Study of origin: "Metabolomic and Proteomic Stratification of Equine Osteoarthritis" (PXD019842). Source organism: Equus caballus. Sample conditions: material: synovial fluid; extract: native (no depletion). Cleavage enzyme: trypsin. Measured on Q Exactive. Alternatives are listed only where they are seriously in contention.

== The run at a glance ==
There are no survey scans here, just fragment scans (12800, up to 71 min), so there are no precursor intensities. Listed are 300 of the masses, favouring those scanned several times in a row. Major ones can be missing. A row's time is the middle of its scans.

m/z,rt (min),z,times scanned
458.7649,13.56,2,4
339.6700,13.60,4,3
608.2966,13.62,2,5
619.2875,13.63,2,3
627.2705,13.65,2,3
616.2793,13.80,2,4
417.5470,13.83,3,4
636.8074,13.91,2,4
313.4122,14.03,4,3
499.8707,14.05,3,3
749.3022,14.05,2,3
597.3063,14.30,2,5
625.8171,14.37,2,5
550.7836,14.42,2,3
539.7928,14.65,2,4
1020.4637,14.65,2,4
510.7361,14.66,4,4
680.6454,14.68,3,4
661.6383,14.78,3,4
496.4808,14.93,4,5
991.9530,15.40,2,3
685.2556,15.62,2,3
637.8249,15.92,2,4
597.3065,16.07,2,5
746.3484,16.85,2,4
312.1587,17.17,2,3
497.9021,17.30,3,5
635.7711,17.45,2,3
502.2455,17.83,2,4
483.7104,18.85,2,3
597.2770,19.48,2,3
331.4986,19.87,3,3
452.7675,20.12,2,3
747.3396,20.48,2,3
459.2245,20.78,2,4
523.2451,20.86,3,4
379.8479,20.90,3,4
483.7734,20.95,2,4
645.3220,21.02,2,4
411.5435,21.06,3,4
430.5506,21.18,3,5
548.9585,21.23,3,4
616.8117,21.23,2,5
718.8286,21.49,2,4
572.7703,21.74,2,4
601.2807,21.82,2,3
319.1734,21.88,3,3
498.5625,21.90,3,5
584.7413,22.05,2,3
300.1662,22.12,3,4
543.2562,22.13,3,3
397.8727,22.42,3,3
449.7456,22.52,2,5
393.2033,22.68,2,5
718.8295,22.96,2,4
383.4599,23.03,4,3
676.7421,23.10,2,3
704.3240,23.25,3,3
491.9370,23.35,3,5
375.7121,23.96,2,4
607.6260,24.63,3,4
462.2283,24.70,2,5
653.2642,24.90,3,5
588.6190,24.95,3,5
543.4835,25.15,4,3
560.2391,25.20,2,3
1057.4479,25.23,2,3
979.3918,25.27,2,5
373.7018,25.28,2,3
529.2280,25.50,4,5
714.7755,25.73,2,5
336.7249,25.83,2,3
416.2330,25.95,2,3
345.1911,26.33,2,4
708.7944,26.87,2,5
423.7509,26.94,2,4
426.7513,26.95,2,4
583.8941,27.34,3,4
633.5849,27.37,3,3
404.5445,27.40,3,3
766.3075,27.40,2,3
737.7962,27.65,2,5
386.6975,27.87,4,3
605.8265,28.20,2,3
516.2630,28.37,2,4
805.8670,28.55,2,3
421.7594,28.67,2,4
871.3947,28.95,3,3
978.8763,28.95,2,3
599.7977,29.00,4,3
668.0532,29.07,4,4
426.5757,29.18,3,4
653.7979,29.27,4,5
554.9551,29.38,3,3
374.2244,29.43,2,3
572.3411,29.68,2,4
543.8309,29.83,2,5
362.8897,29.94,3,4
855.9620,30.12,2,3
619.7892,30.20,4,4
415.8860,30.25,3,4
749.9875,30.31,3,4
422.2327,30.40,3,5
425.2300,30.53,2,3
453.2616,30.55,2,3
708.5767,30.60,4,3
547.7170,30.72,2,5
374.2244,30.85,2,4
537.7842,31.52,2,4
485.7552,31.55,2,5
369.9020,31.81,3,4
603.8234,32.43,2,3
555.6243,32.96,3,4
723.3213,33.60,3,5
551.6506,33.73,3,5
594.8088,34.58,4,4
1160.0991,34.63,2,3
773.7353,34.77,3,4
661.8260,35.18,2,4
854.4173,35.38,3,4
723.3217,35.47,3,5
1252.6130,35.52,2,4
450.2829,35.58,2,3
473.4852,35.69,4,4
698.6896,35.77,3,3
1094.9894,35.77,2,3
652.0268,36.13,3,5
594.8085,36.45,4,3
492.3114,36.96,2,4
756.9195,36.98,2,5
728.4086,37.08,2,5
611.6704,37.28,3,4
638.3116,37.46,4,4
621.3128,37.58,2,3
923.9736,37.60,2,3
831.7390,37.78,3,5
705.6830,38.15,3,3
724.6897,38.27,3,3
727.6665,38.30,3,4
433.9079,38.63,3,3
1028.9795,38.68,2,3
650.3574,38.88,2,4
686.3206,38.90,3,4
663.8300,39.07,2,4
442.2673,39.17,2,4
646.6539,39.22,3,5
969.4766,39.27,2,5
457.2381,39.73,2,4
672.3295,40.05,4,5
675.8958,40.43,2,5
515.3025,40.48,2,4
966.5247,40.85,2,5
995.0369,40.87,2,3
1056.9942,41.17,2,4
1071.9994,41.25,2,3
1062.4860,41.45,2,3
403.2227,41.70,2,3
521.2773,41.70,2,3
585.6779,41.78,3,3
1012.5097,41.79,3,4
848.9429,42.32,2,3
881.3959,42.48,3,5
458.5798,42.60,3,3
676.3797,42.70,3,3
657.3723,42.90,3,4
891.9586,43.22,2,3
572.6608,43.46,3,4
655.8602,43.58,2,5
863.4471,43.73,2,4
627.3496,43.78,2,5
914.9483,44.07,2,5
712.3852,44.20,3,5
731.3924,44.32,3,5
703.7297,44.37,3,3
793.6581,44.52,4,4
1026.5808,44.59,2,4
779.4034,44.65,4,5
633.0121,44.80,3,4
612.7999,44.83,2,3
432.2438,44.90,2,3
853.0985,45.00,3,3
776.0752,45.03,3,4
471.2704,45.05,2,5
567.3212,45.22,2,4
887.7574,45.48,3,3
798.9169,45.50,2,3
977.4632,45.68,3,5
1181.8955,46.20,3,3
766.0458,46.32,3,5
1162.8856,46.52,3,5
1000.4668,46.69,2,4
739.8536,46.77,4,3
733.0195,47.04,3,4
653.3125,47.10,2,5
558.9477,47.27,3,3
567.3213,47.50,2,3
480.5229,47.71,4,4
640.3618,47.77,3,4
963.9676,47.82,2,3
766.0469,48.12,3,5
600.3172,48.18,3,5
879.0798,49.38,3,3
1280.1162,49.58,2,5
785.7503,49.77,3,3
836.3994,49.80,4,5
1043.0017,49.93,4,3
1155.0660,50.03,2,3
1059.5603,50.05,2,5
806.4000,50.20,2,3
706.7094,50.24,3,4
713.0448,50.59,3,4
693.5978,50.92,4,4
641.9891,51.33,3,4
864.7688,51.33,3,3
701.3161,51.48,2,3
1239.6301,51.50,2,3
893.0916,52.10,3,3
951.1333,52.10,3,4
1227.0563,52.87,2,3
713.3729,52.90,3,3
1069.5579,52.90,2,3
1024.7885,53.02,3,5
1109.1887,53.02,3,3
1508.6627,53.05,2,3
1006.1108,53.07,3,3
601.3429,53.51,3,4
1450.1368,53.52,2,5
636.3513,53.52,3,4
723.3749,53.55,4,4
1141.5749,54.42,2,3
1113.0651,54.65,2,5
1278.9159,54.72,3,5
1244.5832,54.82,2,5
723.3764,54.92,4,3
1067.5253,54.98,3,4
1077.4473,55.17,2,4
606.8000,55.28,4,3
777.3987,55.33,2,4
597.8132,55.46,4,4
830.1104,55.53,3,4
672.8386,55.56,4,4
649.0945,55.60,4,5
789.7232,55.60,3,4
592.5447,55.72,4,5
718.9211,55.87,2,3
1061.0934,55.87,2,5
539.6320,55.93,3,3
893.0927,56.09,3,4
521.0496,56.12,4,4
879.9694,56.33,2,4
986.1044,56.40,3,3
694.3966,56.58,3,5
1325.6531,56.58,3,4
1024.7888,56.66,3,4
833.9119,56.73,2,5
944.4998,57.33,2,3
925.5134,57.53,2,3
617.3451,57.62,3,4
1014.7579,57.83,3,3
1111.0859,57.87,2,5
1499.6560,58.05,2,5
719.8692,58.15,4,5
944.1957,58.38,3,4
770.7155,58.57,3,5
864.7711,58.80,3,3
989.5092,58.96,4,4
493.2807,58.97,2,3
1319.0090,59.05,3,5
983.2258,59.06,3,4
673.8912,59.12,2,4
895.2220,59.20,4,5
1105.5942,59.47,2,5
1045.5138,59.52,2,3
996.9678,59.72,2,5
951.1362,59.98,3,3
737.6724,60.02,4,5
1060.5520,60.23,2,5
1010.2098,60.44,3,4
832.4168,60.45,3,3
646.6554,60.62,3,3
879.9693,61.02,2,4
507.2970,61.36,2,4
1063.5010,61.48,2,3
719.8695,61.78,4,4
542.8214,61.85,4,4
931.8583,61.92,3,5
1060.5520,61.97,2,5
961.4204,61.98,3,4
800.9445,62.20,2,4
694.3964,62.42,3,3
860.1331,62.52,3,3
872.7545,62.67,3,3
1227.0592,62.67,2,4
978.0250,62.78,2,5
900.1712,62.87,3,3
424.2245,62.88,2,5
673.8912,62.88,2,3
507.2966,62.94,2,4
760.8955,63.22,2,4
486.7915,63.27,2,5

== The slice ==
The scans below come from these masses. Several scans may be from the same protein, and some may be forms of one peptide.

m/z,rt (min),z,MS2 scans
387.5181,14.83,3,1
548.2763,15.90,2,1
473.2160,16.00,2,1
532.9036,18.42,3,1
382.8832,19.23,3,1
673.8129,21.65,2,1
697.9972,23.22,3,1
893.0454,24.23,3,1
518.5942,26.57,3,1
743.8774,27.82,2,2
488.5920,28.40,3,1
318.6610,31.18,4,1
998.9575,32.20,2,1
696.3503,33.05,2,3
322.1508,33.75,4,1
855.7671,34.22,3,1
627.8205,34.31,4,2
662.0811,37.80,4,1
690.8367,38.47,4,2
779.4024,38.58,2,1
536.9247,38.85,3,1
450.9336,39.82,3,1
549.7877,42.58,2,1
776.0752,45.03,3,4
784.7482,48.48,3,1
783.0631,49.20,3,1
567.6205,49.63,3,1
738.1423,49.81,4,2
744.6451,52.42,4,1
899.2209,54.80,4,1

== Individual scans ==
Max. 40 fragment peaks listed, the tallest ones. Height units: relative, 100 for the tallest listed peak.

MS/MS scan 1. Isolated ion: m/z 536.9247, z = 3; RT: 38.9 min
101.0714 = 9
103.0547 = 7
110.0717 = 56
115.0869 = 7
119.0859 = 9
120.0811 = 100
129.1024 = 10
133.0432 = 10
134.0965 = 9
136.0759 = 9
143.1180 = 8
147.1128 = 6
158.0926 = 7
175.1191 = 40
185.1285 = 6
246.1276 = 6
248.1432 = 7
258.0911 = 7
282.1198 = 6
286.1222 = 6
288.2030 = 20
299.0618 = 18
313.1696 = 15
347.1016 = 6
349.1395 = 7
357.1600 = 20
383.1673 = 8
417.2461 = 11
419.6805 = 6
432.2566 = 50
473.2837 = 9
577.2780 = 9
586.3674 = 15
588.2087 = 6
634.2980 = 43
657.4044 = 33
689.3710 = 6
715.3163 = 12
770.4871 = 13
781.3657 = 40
ID: GSHTFQGLFGC[+57.0215]ELR
How sure: 99%
Ions assigned:
- imm Q, 101.07
- imm H, 110.07
- imm F, 120.08
- imm C(cam), 133.04
- y(1)-17, 158.09
- y(1), 175.12
- b(3), 282.12
- y(2), 288.20
- int GC[+57.0215]E, 347.10
- b(4), 383.17
- y(3), 417.25
- y(4), 577.28
- y(5), 634.30
- b(7), 715.32
- y(6), 781.37

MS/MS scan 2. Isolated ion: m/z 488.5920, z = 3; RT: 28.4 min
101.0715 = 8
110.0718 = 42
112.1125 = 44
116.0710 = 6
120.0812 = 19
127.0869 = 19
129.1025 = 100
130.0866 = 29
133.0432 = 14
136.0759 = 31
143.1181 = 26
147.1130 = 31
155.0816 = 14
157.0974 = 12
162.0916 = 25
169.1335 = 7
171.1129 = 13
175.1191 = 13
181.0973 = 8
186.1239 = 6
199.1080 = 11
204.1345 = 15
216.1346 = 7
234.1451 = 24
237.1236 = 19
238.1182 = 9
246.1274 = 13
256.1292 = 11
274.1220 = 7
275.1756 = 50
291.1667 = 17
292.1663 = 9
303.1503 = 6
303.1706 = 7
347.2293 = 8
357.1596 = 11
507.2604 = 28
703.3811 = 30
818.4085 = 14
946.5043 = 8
ID: VGPTYKDPVC[+57.0215]LSK
How sure: 99%
Ions assigned:
- int GP-28, 127.09
- a(2), 129.10
- y(1)-17, 130.09
- imm C(cam), 133.04
- imm Y, 136.08
- y(1), 147.11
- int GP, 155.08
- b(2), 157.10
- int PT-28, 171.11
- int PT-18, 181.10
- int PT, 199.11
- y(2)-18, 216.13
- y(2), 234.15
- int GPT-18, 238.12
- int C[+57.0215]L-28, 246.13
- int GPT, 256.13
- int C[+57.0215]L, 274.12
- int YK, 292.17
- y(3), 347.23
- int PVC[+57.0215], 357.16
- y(4), 507.26
- y(6), 703.38
- y(7), 818.41
- y(8), 946.50

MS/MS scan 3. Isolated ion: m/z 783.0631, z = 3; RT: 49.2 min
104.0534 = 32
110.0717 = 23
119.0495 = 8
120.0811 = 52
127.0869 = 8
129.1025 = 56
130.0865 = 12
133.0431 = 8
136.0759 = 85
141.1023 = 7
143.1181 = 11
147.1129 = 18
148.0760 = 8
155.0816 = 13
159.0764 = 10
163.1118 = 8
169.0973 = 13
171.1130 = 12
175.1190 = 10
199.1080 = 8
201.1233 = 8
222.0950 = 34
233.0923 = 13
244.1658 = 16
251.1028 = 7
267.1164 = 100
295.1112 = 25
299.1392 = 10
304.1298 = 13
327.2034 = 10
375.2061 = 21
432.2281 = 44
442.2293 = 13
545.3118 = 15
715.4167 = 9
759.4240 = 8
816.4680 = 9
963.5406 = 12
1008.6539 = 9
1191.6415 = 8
ID: MYYSAVDPTKDIFTGLIGPMK
How sure: 99%
Ions assigned:
- imm M, 104.05
- imm F, 120.08
- int GP-28, 127.09
- y(1)-18, 129.10
- y(1)-17, 130.09
- imm Y, 136.08
- int AV-28, 143.12
- y(1), 147.11
- int GP, 155.08
- int SA, 159.08
- int AV, 171.11
- int PT, 199.11
- int YS-18, 233.09
- int YS, 251.10
- a(2), 267.12
- b(2), 295.11
- int PTK, 327.20
- y(3), 375.21
- y(4), 432.23
- int DPTK, 442.23
- y(5), 545.31
- y(7), 715.42
- y(14)^2, 759.42
- y(8), 816.47
- y(9), 963.54
- y(11), 1191.64

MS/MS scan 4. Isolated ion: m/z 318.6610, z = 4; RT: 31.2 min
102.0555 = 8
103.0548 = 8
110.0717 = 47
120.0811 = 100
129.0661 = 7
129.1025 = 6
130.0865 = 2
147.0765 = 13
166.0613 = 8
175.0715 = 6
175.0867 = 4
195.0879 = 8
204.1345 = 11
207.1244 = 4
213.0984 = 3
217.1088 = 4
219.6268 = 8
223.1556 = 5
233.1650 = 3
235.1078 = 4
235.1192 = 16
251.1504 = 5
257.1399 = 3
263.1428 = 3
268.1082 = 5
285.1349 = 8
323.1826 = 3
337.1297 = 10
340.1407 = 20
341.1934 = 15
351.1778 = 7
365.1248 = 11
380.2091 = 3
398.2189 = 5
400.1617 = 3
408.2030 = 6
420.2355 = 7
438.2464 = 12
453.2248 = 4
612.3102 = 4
ID: DFHLFSSPHGK
How sure: 99%
Ions assigned:
- imm H, 110.07
- imm F, 120.08
- y(1)-18, 129.10
- y(1)-17, 130.09
- int SS-28, 147.08
- int SS, 175.07
- int HG, 195.09
- y(2), 204.13
- int PH-28, 207.12
- y(4)^2, 219.63
- int HL-28, 223.16
- a(2), 235.11
- int PH, 235.12
- int HL, 251.15
- int FH-28, 257.14
- y(5)^2, 263.14
- int FH, 285.13
- y(3)-18, 323.18
- y(3), 341.19
- int FHL, 398.22
- b(3), 400.16
- y(4)-18, 420.24
- y(4), 438.25
- y(6), 612.31

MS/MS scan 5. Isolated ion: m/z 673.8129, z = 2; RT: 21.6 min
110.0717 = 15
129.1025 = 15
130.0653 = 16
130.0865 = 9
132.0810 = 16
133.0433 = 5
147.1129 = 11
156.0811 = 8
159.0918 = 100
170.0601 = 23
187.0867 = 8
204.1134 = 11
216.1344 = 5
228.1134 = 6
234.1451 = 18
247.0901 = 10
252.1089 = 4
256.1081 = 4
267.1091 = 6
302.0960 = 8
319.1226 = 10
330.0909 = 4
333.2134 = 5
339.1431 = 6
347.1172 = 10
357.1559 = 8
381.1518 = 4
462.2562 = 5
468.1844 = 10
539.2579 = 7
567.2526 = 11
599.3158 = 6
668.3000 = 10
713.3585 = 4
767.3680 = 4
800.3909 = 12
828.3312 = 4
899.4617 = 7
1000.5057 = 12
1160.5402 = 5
ID: WC[+57.0215]TVSNHEVSK
How sure: 99%
Ions assigned:
- imm H, 110.07
- y(1)-18, 129.10
- y(1)-17, 130.09
- imm C(cam), 133.04
- y(1), 147.11
- imm W, 159.09
- y(2)-18, 216.13
- y(2), 234.15
- int NH, 252.11
- int HE, 267.11
- a(2), 319.12
- y(3), 333.21
- int SNH, 339.14
- b(2), 347.12
- int NHE, 381.15
- y(4), 462.26
- int SNHE, 468.18
- y(5), 599.32
- y(6), 713.36
- y(7), 800.39
- y(8), 899.46
- y(9), 1000.51
- y(10), 1160.54

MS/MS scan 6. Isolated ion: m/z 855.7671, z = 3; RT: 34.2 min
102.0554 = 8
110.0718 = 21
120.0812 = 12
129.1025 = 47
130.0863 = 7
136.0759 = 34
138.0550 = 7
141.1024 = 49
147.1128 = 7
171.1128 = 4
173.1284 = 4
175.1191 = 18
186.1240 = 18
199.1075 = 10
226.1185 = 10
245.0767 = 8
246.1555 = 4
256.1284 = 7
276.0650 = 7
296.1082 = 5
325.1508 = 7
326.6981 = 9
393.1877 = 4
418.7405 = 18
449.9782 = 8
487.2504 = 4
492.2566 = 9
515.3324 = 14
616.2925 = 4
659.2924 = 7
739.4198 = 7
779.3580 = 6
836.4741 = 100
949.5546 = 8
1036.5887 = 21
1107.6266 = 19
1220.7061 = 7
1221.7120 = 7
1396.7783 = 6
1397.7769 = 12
ID: [+57.0215]-KSVDEYKDC[+57.0215]YLASIPSHAVVAR
How sure: 60%
Next best: K[+57.0215]SVDEYKDC[+57.0215]YLASIPSHAVVAR (10%); KSVD[+57.0215]EYKDC[+57.0215]YLASIPSHAVVAR (5%)
Ions assigned (best match):
- imm E, 102.06
- imm H, 110.07
- imm Y, 136.08
- int AV, 171.11
- y(1), 175.12
- b(1), 186.12
- int DE, 245.08
- y(2), 246.16
- b(2)-17, 256.13
- int DC[+57.0215], 276.07
- y(6)^2, 326.70
- int PSHA, 393.19
- y(8)^2, 418.74
- b(4), 487.25
- int PSHAV, 492.26
- y(5), 515.33
- b(5), 616.29
- y(7), 739.42
- b(6), 779.36
- y(8), 836.47
- y(9), 949.55
- y(10), 1036.59
- y(11), 1107.63
- y(12), 1220.71
- y(12) 13C, 1221.71

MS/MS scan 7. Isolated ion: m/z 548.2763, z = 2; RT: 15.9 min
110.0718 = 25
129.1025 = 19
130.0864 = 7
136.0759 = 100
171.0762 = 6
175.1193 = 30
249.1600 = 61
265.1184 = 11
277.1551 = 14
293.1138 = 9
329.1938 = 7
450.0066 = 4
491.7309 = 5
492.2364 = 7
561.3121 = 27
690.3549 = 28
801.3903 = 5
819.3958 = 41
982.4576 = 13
ID: LYEEGSNKR
How sure: 99%
Ions assigned:
- imm Y, 136.08
- y(1), 175.12
- a(2), 249.16
- int YE-28, 265.12
- b(2), 277.16
- int YE, 293.11
- y(8)^2, 491.73
- y(5), 561.31
- y(6), 690.35
- y(7)-18, 801.39
- y(7), 819.40
- y(8), 982.46

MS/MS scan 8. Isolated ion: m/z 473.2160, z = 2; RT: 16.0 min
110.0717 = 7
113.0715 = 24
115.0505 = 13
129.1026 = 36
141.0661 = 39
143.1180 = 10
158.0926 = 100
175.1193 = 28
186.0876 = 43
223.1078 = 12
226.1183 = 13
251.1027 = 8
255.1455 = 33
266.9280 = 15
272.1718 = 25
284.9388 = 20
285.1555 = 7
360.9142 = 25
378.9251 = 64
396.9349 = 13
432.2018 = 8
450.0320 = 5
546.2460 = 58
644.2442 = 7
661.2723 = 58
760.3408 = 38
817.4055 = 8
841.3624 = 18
ID: NAVDNC[+57.0215]PR
How sure: 99%
Ions assigned:
- a(2), 158.09
- y(1), 175.12
- b(2), 186.09
- y(2)-17, 255.15
- y(2), 272.17
- b(3), 285.16
- y(3), 432.20
- y(4), 546.25
- y(5)-17, 644.24
- y(5), 661.27
- y(6), 760.34

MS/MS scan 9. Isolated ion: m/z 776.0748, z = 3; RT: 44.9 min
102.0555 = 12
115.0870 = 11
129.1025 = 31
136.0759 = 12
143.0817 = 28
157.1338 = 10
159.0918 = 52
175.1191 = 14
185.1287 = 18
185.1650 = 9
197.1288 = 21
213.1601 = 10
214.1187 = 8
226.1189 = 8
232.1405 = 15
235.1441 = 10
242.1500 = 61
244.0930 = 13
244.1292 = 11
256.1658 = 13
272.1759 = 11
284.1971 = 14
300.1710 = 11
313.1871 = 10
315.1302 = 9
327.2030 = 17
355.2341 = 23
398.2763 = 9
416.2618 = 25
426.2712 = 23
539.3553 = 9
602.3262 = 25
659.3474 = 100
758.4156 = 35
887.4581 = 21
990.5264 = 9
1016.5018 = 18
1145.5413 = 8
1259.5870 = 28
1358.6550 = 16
ID: AAVLALWDKVNEEEVGGEALGR
How sure: 99%
Ions assigned:
- imm E, 102.06
- a(2), 115.09
- b(2), 143.08
- int LA-28, 157.13
- imm W, 159.09
- y(1), 175.12
- int LA, 185.13
- int VL-28, 185.17
- int VL, 213.16
- int VN, 214.12
- y(2), 232.14
- b(3), 242.15
- int NE, 244.09
- int DK, 244.13
- int LW-28, 272.18
- int AVL, 284.20
- int LW, 300.17
- int GGEA, 315.13
- b(4), 355.23
- a(5), 398.28
- y(4), 416.26
- b(5), 426.27
- b(6), 539.36
- y(6), 602.33
- y(7), 659.35
- y(8), 758.42
- y(9), 887.46
- y(10), 1016.50
- y(11), 1145.54
- y(12), 1259.59
- y(13), 1358.66

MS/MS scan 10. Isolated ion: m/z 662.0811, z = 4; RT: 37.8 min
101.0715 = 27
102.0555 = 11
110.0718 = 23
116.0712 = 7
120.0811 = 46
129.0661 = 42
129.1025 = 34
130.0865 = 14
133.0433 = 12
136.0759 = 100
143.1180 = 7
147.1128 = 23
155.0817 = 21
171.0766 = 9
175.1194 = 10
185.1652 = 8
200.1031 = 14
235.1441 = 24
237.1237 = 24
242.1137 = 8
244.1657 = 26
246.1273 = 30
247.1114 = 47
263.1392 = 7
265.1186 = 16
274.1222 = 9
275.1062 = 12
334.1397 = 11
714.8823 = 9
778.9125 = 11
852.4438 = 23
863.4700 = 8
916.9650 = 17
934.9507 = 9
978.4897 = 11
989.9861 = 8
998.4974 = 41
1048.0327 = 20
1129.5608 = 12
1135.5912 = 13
ID: AGASTYVYEFQHRPSFSSVMRPK
How sure: 99%
Ions assigned:
- a(2), 101.07
- imm E, 102.06
- imm H, 110.07
- imm F, 120.08
- b(2), 129.07
- y(1)-18, 129.10
- y(1)-17, 130.09
- imm Y, 136.08
- y(1), 147.11
- b(3), 200.10
- int YV-28, 235.14
- int TY-28, 237.12
- y(2), 244.17
- int YV, 263.14
- int TY, 265.12
- y(12)^2, 714.88
- y(13)^2, 778.91
- y(14)^2, 852.44
- y(15)^2, 916.97
- y(16)-17^2, 989.99
- y(16)^2, 998.50
- y(17)^2, 1048.03
- y(18)^2, 1129.56
- y(10), 1135.59

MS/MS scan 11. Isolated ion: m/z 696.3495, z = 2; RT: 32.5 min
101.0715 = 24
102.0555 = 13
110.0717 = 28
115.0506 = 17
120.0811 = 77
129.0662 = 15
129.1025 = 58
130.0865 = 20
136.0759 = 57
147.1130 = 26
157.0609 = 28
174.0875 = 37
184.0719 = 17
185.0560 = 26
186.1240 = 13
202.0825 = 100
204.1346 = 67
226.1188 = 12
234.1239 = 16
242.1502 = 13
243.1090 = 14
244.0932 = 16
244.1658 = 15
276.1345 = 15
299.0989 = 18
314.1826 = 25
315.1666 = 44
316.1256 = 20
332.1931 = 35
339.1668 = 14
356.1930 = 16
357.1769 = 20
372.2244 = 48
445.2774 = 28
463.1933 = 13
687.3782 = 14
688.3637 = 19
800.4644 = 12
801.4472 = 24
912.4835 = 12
ID: NSNFQLN[+0.9840]QLQGK
How sure: 60%
Next best: NSNFQLNQ[+0.9840]LQGK (35%)
Ions assigned (best match):
- imm Q, 101.07
- imm F, 120.08
- y(1)-18, 129.10
- y(1)-17, 130.09
- y(1), 147.11
- a(2), 174.09
- b(2)-18, 184.07
- b(2)-17, 185.06
- y(2)-18, 186.12
- b(2), 202.08
- y(2), 204.13
- int QL, 242.15
- int N[+0.9840]Q, 244.09
- int FQ, 276.13
- b(3)-17, 299.10
- y(3)-18, 314.18
- y(3)-17, 315.17
- b(3), 316.13
- y(3), 332.19
- int QLN[+0.9840], 357.18
- y(4), 445.28
- b(4), 463.19
- y(6), 688.36
- y(7), 801.45
- y(8)-17, 912.48

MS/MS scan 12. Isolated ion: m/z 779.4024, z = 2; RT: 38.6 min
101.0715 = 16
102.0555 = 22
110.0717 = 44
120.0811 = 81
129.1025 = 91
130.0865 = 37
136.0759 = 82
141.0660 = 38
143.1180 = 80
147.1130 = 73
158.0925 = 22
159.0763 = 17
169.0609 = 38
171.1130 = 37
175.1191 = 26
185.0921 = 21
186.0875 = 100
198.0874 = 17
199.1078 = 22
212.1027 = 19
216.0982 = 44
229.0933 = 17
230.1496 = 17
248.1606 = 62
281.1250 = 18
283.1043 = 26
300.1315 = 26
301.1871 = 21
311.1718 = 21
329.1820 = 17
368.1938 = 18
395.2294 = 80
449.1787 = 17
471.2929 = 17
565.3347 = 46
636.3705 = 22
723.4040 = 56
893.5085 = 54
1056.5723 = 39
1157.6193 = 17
ID: ANNTTYGLSAGIFTK
How sure: 99%
Ions assigned:
- imm F, 120.08
- y(1)-18, 129.10
- y(1)-17, 130.09
- imm Y, 136.08
- int SA-18, 141.07
- int GL-28, 143.12
- y(1), 147.11
- a(2), 158.09
- int SA, 159.08
- b(2)-17, 169.06
- int GL, 171.11
- b(2), 186.09
- int NT-18, 198.09
- int NT, 216.10
- int NN, 229.09
- y(2)-18, 230.15
- y(2), 248.16
- b(3)-17, 283.10
- b(3), 300.13
- int GLSA, 329.18
- y(3), 395.23
- y(5), 565.33
- y(6), 636.37
- y(7), 723.40
- y(9), 893.51
- y(10), 1056.57
- y(11), 1157.62

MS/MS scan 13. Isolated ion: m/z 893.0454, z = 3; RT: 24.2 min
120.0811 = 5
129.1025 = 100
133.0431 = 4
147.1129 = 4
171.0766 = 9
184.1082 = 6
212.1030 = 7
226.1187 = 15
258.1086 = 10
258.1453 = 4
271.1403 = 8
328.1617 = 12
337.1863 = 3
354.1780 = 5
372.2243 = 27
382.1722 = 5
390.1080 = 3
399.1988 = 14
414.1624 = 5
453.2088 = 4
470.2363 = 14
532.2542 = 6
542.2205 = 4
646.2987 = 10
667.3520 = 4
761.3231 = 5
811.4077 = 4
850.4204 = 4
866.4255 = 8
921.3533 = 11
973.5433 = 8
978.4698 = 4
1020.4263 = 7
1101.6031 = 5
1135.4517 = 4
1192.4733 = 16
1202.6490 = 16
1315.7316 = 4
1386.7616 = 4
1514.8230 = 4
ID: [+57.0215]-VPNSDQKDSDGDGIGDVC[+57.0215]DNC[+57.0215]PQK
How sure: 30%
Ions assigned:
- a(1), 129.10
- imm C(cam), 133.04
- y(1), 147.11
- int PN-28, 184.11
- int PN, 212.10
- int PQ, 226.12
- y(2)-17, 258.15
- y(3), 372.22
- int C[+57.0215]DN, 390.11
- int PNSD, 414.16
- y(4), 532.25
- int PNSDQ, 542.22
- y(5), 646.30
- y(6), 761.32
- y(7), 921.35
- y(8), 1020.43
- y(9), 1135.45
- y(10), 1192.47

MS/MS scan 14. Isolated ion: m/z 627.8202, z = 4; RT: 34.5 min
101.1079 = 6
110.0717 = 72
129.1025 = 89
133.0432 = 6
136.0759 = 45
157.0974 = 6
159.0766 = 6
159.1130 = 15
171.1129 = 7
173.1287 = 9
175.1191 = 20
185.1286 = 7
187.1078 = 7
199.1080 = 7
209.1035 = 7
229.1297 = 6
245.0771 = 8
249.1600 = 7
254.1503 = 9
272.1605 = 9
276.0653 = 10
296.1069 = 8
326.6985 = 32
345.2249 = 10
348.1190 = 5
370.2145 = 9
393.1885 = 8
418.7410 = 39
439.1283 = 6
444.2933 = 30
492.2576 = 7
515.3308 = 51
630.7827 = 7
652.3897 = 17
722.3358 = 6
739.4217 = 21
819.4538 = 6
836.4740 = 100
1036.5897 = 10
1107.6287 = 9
ID: KSVDEYKDC[+57.0215]YLASIPSHAVVAR
How sure: 90%
Ions assigned:
- a(1), 101.11
- imm H, 110.07
- imm C(cam), 133.04
- imm Y, 136.08
- int AS, 159.08
- int SV-28, 159.11
- int AV, 171.11
- y(1), 175.12
- int LA, 185.13
- int SV, 187.11
- b(2)-17, 199.11
- int HA, 209.10
- y(2)-17, 229.13
- int DE, 245.08
- int LAS-18, 254.15
- int LAS, 272.16
- int DC[+57.0215], 276.07
- y(6)^2, 326.70
- y(3), 345.22
- y(7)^2, 370.21
- int PSHA, 393.19
- y(8)^2, 418.74
- int DC[+57.0215]Y, 439.13
- y(4), 444.29
- int PSHAV, 492.26
- y(5), 515.33
- y(6), 652.39
- b(6), 722.34
- y(7), 739.42
- y(8)-17, 819.45
- y(8), 836.47
- y(10), 1036.59
- y(11), 1107.63

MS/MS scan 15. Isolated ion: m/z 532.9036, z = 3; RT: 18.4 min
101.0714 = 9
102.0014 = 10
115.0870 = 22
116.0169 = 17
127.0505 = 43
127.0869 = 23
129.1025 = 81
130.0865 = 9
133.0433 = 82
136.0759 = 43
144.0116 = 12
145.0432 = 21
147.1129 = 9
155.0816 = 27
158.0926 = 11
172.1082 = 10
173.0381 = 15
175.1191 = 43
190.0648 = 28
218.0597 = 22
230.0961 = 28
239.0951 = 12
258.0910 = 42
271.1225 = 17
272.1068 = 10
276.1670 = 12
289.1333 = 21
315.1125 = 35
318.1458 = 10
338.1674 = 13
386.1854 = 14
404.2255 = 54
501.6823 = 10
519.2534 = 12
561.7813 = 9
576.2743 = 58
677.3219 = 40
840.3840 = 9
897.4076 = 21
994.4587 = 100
ID: C[+57.0215]GPC[+57.0215]KPGYTGDQTR
How sure: 99%
Ions assigned:
- imm Q, 101.07
- int GP-28, 127.09
- a(1), 133.04
- imm Y, 136.08
- int GP, 155.08
- y(1)-17, 158.09
- y(1), 175.12
- a(2), 190.06
- b(2), 218.06
- int PC[+57.0215]-28, 230.10
- int PC[+57.0215], 258.09
- y(2), 276.17
- int C[+57.0215]K, 289.13
- b(3), 315.11
- int PGY, 318.15
- int PC[+57.0215]K, 386.19
- y(3), 404.23
- y(4), 519.25
- y(10)^2, 561.78
- y(5), 576.27
- y(6), 677.32
- y(7), 840.38
- y(8), 897.41
- y(9), 994.46

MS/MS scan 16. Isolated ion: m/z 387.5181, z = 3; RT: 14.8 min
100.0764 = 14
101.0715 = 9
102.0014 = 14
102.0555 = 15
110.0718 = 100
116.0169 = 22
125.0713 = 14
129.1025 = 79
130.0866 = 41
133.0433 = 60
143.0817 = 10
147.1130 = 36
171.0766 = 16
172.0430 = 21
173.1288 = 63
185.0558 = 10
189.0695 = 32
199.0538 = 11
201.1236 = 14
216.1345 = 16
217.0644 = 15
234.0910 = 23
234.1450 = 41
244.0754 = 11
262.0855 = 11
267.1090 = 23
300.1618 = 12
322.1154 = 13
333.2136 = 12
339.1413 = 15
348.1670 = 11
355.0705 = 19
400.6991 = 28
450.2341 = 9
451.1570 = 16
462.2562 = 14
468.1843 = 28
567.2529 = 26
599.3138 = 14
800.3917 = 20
Against scan 5, the neutral mass is about 186.08 Da lighter. The peaks in common include that scan's y(1), y(2), y(3), y(4), y(5) and y(7).
ID: C[+57.0215]TVSNHEVSK
How sure: 99%
Ions assigned:
- imm E, 102.06
- imm H, 110.07
- y(1)-18, 129.10
- y(1)-17, 130.09
- a(1), 133.04
- y(1), 147.11
- int TV-28, 173.13
- int TV, 201.12
- y(2)-18, 216.13
- a(2), 234.09
- y(2), 234.15
- b(2)-18, 244.08
- b(2), 262.09
- int HE, 267.11
- y(5)^2, 300.16
- y(3), 333.21
- int SNH, 339.14
- y(7)^2, 400.70
- y(8)^2, 450.23
- y(4), 462.26
- int SNHE, 468.18
- y(5), 599.31
- y(7), 800.39

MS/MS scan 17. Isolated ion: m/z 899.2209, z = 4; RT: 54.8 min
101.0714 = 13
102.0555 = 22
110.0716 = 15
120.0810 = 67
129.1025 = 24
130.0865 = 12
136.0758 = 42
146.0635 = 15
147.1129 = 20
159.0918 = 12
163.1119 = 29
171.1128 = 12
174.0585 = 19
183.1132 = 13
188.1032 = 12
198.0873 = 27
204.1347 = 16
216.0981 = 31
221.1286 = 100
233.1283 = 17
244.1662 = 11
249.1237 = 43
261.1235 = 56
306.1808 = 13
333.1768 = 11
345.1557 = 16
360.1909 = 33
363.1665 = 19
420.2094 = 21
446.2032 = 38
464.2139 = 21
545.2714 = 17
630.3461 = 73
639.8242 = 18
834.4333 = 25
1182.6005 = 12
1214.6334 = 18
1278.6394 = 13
ID: TFNTVPYVVGLNKHEFGWILPTVM[+15.9949]GFPLSEGK
How sure: 90%
Ions assigned:
- imm E, 102.06
- imm H, 110.07
- imm F, 120.08
- y(1)-18, 129.10
- y(1)-17, 130.09
- imm Y, 136.08
- y(1), 147.11
- imm W, 159.09
- int GL, 171.11
- int NT-28, 188.10
- int NT-18, 198.09
- y(2), 204.13
- int NT, 216.10
- a(2), 221.13
- int PY-28, 233.13
- b(2), 249.12
- int PY, 261.12
- y(3), 333.18
- b(3)-18, 345.16
- int VPY, 360.19
- b(3), 363.17
- y(4), 420.21
- b(4)-18, 446.20
- b(4), 464.21
- b(5)-18, 545.27
- y(6), 630.35
- y(12)^2, 639.82
- y(8), 834.43
- y(12), 1278.64

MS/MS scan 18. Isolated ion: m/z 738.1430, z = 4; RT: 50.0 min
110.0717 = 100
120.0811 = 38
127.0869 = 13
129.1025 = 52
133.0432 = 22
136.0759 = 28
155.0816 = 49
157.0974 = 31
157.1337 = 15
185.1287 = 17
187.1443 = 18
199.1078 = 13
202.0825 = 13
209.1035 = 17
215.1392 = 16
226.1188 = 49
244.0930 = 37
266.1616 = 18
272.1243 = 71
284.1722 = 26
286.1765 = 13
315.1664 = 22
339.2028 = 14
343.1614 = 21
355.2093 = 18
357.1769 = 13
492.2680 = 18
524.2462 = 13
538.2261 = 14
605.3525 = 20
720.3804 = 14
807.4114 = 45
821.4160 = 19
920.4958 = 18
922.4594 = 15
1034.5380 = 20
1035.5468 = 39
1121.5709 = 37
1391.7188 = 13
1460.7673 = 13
ID: VGDALTLAVGHLDDLPGALSNLSDLHAHK
How sure: 90%
Ions assigned:
- imm H, 110.07
- int PG-28, 127.09
- a(2), 129.10
- int PG, 155.08
- b(2), 157.10
- int AL-28, 157.13
- int AL, 185.13
- int LT-28, 187.14
- int SN, 202.08
- int HA, 209.10
- int LT, 215.14
- int PGA, 226.12
- int GDA, 244.09
- y(2)-18, 266.16
- b(3), 272.12
- y(2), 284.17
- int ALT, 286.18
- a(4), 315.17
- int LPGA, 339.20
- b(4), 343.16
- y(3), 355.21
- int GDAL, 357.18
- y(4), 492.27
- y(5), 605.35
- y(6), 720.38
- y(7), 807.41
- y(8), 920.50
- y(9), 1034.54
- y(10), 1121.57

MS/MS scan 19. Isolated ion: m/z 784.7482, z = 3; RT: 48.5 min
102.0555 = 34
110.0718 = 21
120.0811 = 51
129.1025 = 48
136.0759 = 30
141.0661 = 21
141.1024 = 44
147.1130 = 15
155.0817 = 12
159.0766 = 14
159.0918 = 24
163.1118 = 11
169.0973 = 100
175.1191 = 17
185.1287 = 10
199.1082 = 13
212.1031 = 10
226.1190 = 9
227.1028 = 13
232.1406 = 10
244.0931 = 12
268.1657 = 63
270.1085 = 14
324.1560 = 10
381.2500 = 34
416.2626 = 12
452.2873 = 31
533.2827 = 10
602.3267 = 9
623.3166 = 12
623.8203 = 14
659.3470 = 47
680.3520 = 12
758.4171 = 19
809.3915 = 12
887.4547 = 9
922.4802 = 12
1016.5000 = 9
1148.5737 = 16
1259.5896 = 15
Against scan 9, this peptide measures about 26.02 Da heavier. The peaks in common include that scan's y(2), y(4), y(6), y(7), y(8), y(9), y(10) and y(12). Shifted by that mass: scan 9's b(2) to 169.10, b(3) to 268.17, b(4) to 381.25, b(5) to 452.29.
ID: [+26.0157]-AAVLALWDKVNEEEVGGEALGR
How sure: 90%
Ions assigned:
- imm E, 102.06
- a(2), 141.10
- imm W, 159.09
- b(2), 169.10
- y(1), 175.12
- int LA, 185.13
- y(2), 232.14
- int NE, 244.09
- b(3), 268.17
- b(4), 381.25
- y(4), 416.26
- b(5), 452.29
- y(6), 602.33
- y(7), 659.35
- y(8), 758.42
- y(9), 887.45
- y(10), 1016.50
- y(12), 1259.59

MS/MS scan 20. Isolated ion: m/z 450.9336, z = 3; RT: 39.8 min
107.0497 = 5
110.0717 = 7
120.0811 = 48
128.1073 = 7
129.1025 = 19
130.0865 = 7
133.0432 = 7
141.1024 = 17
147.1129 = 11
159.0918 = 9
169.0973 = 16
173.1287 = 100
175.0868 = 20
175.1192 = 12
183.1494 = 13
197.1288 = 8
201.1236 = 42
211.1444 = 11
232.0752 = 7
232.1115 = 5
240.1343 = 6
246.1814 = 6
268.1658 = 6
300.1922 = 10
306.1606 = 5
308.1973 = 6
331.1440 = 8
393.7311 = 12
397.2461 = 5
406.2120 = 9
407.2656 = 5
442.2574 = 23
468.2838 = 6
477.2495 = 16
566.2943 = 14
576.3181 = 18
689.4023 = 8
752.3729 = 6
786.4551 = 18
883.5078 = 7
ID: SIVPAPPLVAC[+57.0215]VK
How sure: 99%
Ions assigned:
- y(1)-18, 129.10
- y(1)-17, 130.09
- imm C(cam), 133.04
- int PA-28, 141.10
- y(1), 147.11
- int PA, 169.10
- a(2), 173.13
- int PL-28, 183.15
- int VP, 197.13
- b(2), 201.12
- int PL, 211.14
- int AC[+57.0215], 232.08
- y(2), 246.18
- int VPA, 268.17
- b(3), 300.19
- int PPL, 308.20
- int VAC[+57.0215], 331.14
- y(7)^2, 393.73
- b(4), 397.25
- y(3), 406.21
- int PPLV, 407.27
- y(8)^2, 442.26
- b(5), 468.28
- y(4), 477.25
- y(5), 576.32
- y(6), 689.40
- y(7), 786.46
- y(8), 883.51

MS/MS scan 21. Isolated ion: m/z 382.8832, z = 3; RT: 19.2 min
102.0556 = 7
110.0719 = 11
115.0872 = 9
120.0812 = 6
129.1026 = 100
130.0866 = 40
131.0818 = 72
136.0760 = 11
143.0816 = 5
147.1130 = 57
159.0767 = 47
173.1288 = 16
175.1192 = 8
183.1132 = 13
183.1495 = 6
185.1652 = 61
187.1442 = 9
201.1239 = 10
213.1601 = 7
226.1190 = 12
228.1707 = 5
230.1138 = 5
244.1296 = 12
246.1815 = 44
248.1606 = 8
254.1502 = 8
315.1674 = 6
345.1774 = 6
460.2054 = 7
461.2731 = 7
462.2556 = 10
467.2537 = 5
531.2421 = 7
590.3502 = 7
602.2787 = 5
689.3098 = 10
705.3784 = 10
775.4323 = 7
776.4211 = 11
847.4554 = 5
ID: VLSAADKTN[+0.9840]VK
How sure: 98%
Ions assigned:
- y(1)-18, 129.10
- y(1)-17, 130.09
- y(1), 147.11
- a(2), 185.17
- b(2), 213.16
- y(2)-18, 228.17
- int SAA, 230.11
- y(2), 246.18
- int ADK, 315.17
- int DKT, 345.18
- int DKTN[+0.9840], 460.21
- y(4), 462.26
- y(5), 590.35
- y(6), 705.38
- y(7), 776.42
- y(8), 847.46

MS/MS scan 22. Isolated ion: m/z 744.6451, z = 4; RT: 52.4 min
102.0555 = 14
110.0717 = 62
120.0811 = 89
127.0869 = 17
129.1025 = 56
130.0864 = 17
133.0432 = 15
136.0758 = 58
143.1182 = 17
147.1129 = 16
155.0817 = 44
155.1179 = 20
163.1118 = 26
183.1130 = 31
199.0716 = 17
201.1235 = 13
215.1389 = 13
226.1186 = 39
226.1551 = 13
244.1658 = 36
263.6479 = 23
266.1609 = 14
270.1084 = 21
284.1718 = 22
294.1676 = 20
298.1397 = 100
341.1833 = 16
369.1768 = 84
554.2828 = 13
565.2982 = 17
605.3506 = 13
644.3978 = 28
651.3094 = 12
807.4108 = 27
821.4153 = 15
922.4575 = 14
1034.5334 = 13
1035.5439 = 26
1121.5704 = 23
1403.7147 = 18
ID: [+26.0157]-VGDALTLAVGHLDDLPGALSNLSDLHAHK
How sure: 35%
Ions assigned:
- imm H, 110.07
- int PG-28, 127.09
- y(1)-18, 129.10
- y(1)-17, 130.09
- y(1), 147.11
- int PG, 155.08
- a(2), 155.12
- b(2), 183.11
- int LS, 201.12
- int LT, 215.14
- int PGA, 226.12
- y(2)-18, 266.16
- y(2), 284.17
- b(3), 298.14
- a(4), 341.18
- b(4), 369.18
- b(6)-18, 565.30
- y(5), 605.35
- y(7), 807.41
- y(9), 1034.53
- y(10), 1121.57
- b(14), 1403.71

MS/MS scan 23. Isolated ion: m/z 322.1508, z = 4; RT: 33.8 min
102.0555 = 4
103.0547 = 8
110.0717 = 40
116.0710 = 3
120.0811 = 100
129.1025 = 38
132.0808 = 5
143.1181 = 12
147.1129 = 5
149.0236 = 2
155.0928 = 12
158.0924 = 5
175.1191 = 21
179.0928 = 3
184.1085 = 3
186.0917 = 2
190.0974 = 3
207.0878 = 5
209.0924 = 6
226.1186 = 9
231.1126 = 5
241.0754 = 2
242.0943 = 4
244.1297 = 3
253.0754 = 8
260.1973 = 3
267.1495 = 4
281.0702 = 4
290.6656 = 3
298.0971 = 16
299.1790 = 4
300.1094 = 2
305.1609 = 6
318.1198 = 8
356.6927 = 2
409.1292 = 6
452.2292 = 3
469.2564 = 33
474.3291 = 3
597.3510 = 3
ID: HC[+57.0215]EFDKFFR
How sure: 99%
Ions assigned:
- imm E, 102.06
- imm H, 110.07
- imm F, 120.08
- y(1)-17, 158.09
- y(1), 175.12
- int DK, 244.13
- y(4)-17^2, 290.67
- b(2), 298.10
- y(4)^2, 299.18
- y(2)-17, 305.16
- y(5)^2, 356.69
- b(3)-18, 409.13
- y(3)-17, 452.23
- y(3), 469.26
- y(4), 597.35

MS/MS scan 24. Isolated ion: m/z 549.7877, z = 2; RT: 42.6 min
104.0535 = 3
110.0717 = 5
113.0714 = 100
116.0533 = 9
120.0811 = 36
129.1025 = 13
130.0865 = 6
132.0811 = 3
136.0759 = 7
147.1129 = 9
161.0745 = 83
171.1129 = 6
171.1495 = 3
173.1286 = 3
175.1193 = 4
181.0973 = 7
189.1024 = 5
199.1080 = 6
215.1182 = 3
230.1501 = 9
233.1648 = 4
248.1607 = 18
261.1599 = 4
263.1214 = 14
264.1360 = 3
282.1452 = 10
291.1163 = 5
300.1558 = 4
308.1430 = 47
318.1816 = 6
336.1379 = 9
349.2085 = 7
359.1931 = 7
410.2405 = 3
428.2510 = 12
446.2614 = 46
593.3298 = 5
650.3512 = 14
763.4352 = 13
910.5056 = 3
ID: [+57.0215]-MFLGFPTTK
How sure: 85%
Ions assigned:
- imm M, 104.05
- imm F, 120.08
- y(1)-18, 129.10
- y(1)-17, 130.09
- y(1), 147.11
- a(1), 161.07
- int LG, 171.11
- int PT-18, 181.10
- int PT, 199.11
- y(4)-17^2, 215.12
- y(2)-18, 230.15
- int FL-28, 233.16
- y(2), 248.16
- int FL, 261.16
- int PTT-18, 282.15
- int PTT, 300.16
- a(2), 308.14
- int FLG, 318.18
- b(2), 336.14
- y(3), 349.21
- y(4)-18, 428.25
- y(4), 446.26
- y(5), 593.33
- y(6), 650.35
- y(7), 763.44
- y(8), 910.51

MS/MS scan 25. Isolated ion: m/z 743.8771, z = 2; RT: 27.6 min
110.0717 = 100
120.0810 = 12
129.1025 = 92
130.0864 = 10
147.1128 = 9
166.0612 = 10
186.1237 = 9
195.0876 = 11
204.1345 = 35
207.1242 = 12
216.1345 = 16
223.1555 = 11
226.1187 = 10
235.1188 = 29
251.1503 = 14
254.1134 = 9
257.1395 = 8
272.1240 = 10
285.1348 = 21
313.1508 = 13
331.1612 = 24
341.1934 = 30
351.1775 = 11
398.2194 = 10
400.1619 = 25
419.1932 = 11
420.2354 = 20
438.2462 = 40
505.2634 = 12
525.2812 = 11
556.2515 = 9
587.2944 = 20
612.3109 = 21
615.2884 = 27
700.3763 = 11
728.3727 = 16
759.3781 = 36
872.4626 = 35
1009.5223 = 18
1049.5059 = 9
Relative to scan 4, this peptide measures about 215.12 Da heavier. Shared peaks include scan 4's y(2), y(3), y(4) and y(6). Moved by the same mass: scan 4's b(3) to 615.29 (b(5) here).
ID: SKDFHLFSSPHGK
How sure: 99%
Ions assigned:
- imm H, 110.07
- imm F, 120.08
- y(1)-18, 129.10
- y(1)-17, 130.09
- y(1), 147.11
- y(2)-18, 186.12
- int HG, 195.09
- y(2), 204.13
- int PH-28, 207.12
- b(2), 216.13
- int HL-28, 223.16
- int PH, 235.12
- int HL, 251.15
- int SSP-18, 254.11
- int FH-28, 257.14
- int SSP, 272.12
- int FH, 285.13
- b(3)-18, 313.15
- b(3), 331.16
- y(3), 341.19
- int FHL, 398.22
- int DFH, 400.16
- int FSSP, 419.19
- y(4)-18, 420.24
- y(4), 438.25
- y(9)^2, 505.26
- y(5), 525.28
- a(5), 587.29
- y(6), 612.31
- b(5), 615.29
- a(6), 700.38
- b(6), 728.37
- y(7), 759.38
- y(8), 872.46
- y(9), 1009.52
- b(9), 1049.51

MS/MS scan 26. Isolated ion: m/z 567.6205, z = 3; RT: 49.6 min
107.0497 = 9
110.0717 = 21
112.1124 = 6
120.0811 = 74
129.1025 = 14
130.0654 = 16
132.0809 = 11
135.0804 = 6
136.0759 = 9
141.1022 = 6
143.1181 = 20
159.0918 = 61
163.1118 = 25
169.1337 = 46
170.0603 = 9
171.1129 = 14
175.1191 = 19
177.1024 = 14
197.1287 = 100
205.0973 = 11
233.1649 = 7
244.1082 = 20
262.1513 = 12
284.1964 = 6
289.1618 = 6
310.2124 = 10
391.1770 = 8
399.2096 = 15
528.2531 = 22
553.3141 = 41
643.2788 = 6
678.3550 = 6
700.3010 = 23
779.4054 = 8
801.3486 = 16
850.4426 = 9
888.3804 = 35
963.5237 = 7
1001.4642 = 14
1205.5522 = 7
ID: [+26.0157]-LGIWGFLSTGDEHSR
How sure: 85%
Ions assigned:
- imm H, 110.07
- a(1), 112.11
- imm F, 120.08
- int GI-28, 143.12
- imm W, 159.09
- a(2), 169.13
- int GI, 171.11
- y(1), 175.12
- int GF-28, 177.10
- b(2), 197.13
- int GF, 205.10
- int WG, 244.11
- y(2), 262.15
- b(3), 310.21
- int WGF, 391.18
- y(3), 399.21
- y(4), 528.25
- b(5), 553.31
- y(5), 643.28
- y(6), 700.30
- y(7), 801.35
- y(8), 888.38
- y(9), 1001.46
- y(11), 1205.55

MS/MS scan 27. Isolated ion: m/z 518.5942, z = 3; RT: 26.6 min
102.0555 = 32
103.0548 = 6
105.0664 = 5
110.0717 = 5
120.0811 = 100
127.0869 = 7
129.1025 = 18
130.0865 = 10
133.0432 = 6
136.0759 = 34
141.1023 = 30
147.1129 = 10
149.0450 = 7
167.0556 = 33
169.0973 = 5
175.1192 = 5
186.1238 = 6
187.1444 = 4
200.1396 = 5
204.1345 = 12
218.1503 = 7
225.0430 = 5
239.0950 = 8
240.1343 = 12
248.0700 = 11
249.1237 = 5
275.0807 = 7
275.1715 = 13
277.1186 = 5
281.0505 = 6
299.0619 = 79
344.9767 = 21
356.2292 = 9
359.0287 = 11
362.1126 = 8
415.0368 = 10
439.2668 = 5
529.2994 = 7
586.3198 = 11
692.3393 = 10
ID: [+57.0215]-KAVTEFESC[+57.0215]NLAK
How sure: 55%
Next best: K[+57.0215]AVTEFESC[+57.0215]NLAK (15%)
Ions assigned (best match):
- imm E, 102.06
- b(2)-18^2, 120.08
- y(1)-18, 129.10
- y(1)-17, 130.09
- imm C(cam), 133.04
- y(1), 147.11
- b(1), 186.12
- y(2)-18, 200.14
- y(2), 218.15
- b(2)-17, 240.13
- b(3), 356.23
- int SC[+57.0215]N, 362.11
- b(4)-18, 439.27
- b(5), 586.32
- y(6), 692.34

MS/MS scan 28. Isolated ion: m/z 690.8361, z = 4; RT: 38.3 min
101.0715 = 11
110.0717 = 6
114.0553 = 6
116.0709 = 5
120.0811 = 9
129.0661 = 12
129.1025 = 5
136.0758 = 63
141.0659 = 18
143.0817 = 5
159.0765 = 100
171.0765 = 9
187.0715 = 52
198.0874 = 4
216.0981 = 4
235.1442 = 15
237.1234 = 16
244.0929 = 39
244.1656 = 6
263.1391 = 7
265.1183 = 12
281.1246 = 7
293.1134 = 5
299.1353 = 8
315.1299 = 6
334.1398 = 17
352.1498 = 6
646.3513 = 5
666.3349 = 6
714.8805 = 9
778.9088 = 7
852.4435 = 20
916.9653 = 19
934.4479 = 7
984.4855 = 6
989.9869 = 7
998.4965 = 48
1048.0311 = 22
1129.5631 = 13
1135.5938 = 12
Against scan 10, this peptide measures about 115.02 Da heavier. The peaks in common include scan 10's y(10), y(12)^2, y(13)^2, y(14)^2, y(15)^2, y(16)^2, y(17)^2 and y(18)^2. Moved by the same mass: scan 10's b(2) to 244.09 (b(3) here), b(3) to 315.13 (b(4) here).
ID: DAGASTYVYEFQHRPSFSSVMRPK
How sure: 99%
Ions assigned:
- imm Q, 101.07
- imm H, 110.07
- imm F, 120.08
- int AG, 129.07
- y(1)-18, 129.10
- imm Y, 136.08
- a(2), 159.08
- b(2), 187.07
- a(3), 216.10
- int YV-28, 235.14
- int TY-28, 237.12
- b(3), 244.09
- y(2), 244.17
- int YV, 263.14
- int TY, 265.12
- int YE, 293.11
- b(4), 315.13
- int STY-18, 334.14
- int STY, 352.15
- y(11)^2, 646.35
- y(12)^2, 714.88
- y(13)^2, 778.91
- y(14)^2, 852.44
- y(15)^2, 916.97
- y(16)-17^2, 989.99
- y(16)^2, 998.50
- y(17)^2, 1048.03
- y(18)^2, 1129.56
- y(10), 1135.59

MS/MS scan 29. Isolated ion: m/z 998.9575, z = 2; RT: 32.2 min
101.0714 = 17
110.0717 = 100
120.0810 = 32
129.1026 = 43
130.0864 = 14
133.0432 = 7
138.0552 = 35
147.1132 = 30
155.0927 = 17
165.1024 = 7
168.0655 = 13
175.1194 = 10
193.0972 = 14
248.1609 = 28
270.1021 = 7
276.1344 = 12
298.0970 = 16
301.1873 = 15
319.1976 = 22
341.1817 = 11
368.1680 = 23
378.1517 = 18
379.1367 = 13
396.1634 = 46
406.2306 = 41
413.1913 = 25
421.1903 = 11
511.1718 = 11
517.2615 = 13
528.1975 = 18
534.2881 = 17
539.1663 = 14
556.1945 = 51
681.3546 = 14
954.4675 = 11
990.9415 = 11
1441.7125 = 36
ID: NGSHC[+57.0215]PDKFC[+57.0215]LFQSATK
How sure: 99%
Ions assigned:
- imm Q, 101.07
- imm H, 110.07
- imm F, 120.08
- y(1)-18, 129.10
- y(1)-17, 130.09
- imm C(cam), 133.04
- y(1), 147.11
- y(2), 248.16
- int HC[+57.0215]-28, 270.10
- int FQ, 276.13
- int HC[+57.0215], 298.10
- y(3)-18, 301.19
- y(3), 319.20
- int PDK, 341.18
- a(4), 368.17
- b(4)-18, 378.15
- b(4)-17, 379.14
- b(4), 396.16
- y(4), 406.23
- int FC[+57.0215]L, 421.19
- y(5)-17, 517.26
- a(5), 528.20
- y(5), 534.29
- b(5)-17, 539.17
- b(5), 556.19
- y(6), 681.35
- y(8), 954.47
- y(12), 1441.71

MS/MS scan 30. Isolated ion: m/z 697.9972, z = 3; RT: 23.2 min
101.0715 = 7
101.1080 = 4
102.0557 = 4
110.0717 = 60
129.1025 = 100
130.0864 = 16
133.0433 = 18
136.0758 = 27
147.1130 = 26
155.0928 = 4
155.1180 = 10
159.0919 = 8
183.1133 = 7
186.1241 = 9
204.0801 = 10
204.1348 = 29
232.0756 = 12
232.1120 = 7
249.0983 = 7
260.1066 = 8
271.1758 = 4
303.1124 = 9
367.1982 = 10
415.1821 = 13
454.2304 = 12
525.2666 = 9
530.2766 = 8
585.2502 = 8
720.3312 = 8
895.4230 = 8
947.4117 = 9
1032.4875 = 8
ID: KAAC[+57.0215]VC[+57.0215]QELHNQQASYGK
How sure: 99%
Ions assigned:
- imm Q, 101.07
- a(1), 101.11
- imm E, 102.06
- imm H, 110.07
- y(1)-18, 129.10
- y(1)-17, 130.09
- imm C(cam), 133.04
- imm Y, 136.08
- y(1), 147.11
- b(2)-17, 183.11
- y(2)-18, 186.12
- int AC[+57.0215]-28, 204.08
- y(2), 204.13
- int AC[+57.0215], 232.08
- int C[+57.0215]V-28, 232.11
- int C[+57.0215]V, 260.11
- b(3), 271.18
- int AAC[+57.0215], 303.11
- y(3), 367.20
- y(4), 454.23
- y(5), 525.27
- b(5), 530.28
- b(12)^2, 720.33
- y(8), 895.42
- b(8), 947.41
- y(9), 1032.49

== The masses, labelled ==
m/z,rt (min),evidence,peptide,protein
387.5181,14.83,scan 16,C[+57.0215]TVSNHEVSK,TF
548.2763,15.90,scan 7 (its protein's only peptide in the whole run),LYEEGSNKR,PSMA3 (rests on one peptide)
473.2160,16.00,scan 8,NAVDNC[+57.0215]PR,COMP
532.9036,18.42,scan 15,C[+57.0215]GPC[+57.0215]KPGYTGDQTR,THBS4
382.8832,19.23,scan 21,VLSAADKTN[+0.9840]VK,HBA (or a close relative)
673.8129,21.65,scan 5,WC[+57.0215]TVSNHEVSK,TF
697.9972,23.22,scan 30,KAAC[+57.0215]VC[+57.0215]QELHNQQASYGK,TF
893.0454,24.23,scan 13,[+57.0215]-VPNSDQKDSDGDGIGDVC[+57.0215]DNC[+57.0215]PQK (only a guess),"COMP, if the peptide is right"
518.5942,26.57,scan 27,[+57.0215]-KAVTEFESC[+57.0215]NLAK (uncertain),"a variant or close relative of TF, if the peptide is right"
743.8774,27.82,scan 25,SKDFHLFSSPHGK,TF
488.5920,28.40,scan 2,VGPTYKDPVC[+57.0215]LSK,Ceruloplasmin (F6PQ46)
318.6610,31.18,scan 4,DFHLFSSPHGK,TF
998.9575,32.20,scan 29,NGSHC[+57.0215]PDKFC[+57.0215]LFQSATK,TF
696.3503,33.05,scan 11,NSNFQLN[+0.9840]QLQGK (site uncertain),TF
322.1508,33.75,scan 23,HC[+57.0215]EFDKFFR,TF
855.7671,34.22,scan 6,[+57.0215]-KSVDEYKDC[+57.0215]YLASIPSHAVVAR (uncertain),"TF, if the peptide is right"
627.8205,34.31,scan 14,KSVDEYKDC[+57.0215]YLASIPSHAVVAR,TF
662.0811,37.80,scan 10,AGASTYVYEFQHRPSFSSVMRPK,Carboxylic ester hydrolase (A0A9L0SFT5)
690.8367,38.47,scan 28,DAGASTYVYEFQHRPSFSSVMRPK,Carboxylic ester hydrolase (A0A9L0SFT5)
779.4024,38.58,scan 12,ANNTTYGLSAGIFTK,ALDH1A1
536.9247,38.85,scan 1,GSHTFQGLFGC[+57.0215]ELR,AZGP1
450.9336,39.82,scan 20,SIVPAPPLVAC[+57.0215]VK,TF
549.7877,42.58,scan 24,[+57.0215]-MFLGFPTTK,HBA (or a close relative)
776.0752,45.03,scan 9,AAVLALWDKVNEEEVGGEALGR,HBB (or a close relative)
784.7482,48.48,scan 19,[+26.0157]-AAVLALWDKVNEEEVGGEALGR,HBB (or a close relative)
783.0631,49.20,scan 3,MYYSAVDPTKDIFTGLIGPMK,Ceruloplasmin (F6PQ46)
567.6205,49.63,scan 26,[+26.0157]-LGIWGFLSTGDEHSR,Carboxylic ester hydrolase (A0A9L0SFT5)
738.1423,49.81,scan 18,VGDALTLAVGHLDDLPGALSNLSDLHAHK,HBA (or a close relative)
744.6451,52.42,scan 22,[+26.0157]-VGDALTLAVGHLDDLPGALSNLSDLHAHK (only a guess),"HBA (or a close relative), if the peptide is right"
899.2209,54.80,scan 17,TFNTVPYVVGLNKHEFGWILPTVM[+15.9949]GFPLSEGK,Carboxylic ester hydrolase (A0A9L0SFT5)

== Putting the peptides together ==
- Scans 2 and 3: 2 peptides of Ceruloplasmin (CP, F6PQ46). These scans cover residues 524-557 of its 1066 residues.
- Scans 4, 5, 11, 14, 16, 20, 23, 25, 29 and 30: 10 peptides of Serotransferrin (TF, P27425). These scans cover residues 25-35, 45-57, 120-131, 254-275, 300-312, 497-505 and 620-654 of its 706 residues. Scans 6 and 27 may belong here too.
- Scans 10, 17, 26 and 28: 4 peptides of Carboxylic ester hydrolase (LOC100050685, A0A9L0SFT5). These scans cover residues 173-187, 327-358 and 425-448 of its 550 residues.
- Scans 18, 21 and 24: 3 peptides of Hemoglobin subunit alpha (HBA, P01958). These scans cover residues 2-12, 33-41 and 63-91 of its 142 residues. Scan 22 may belong here too.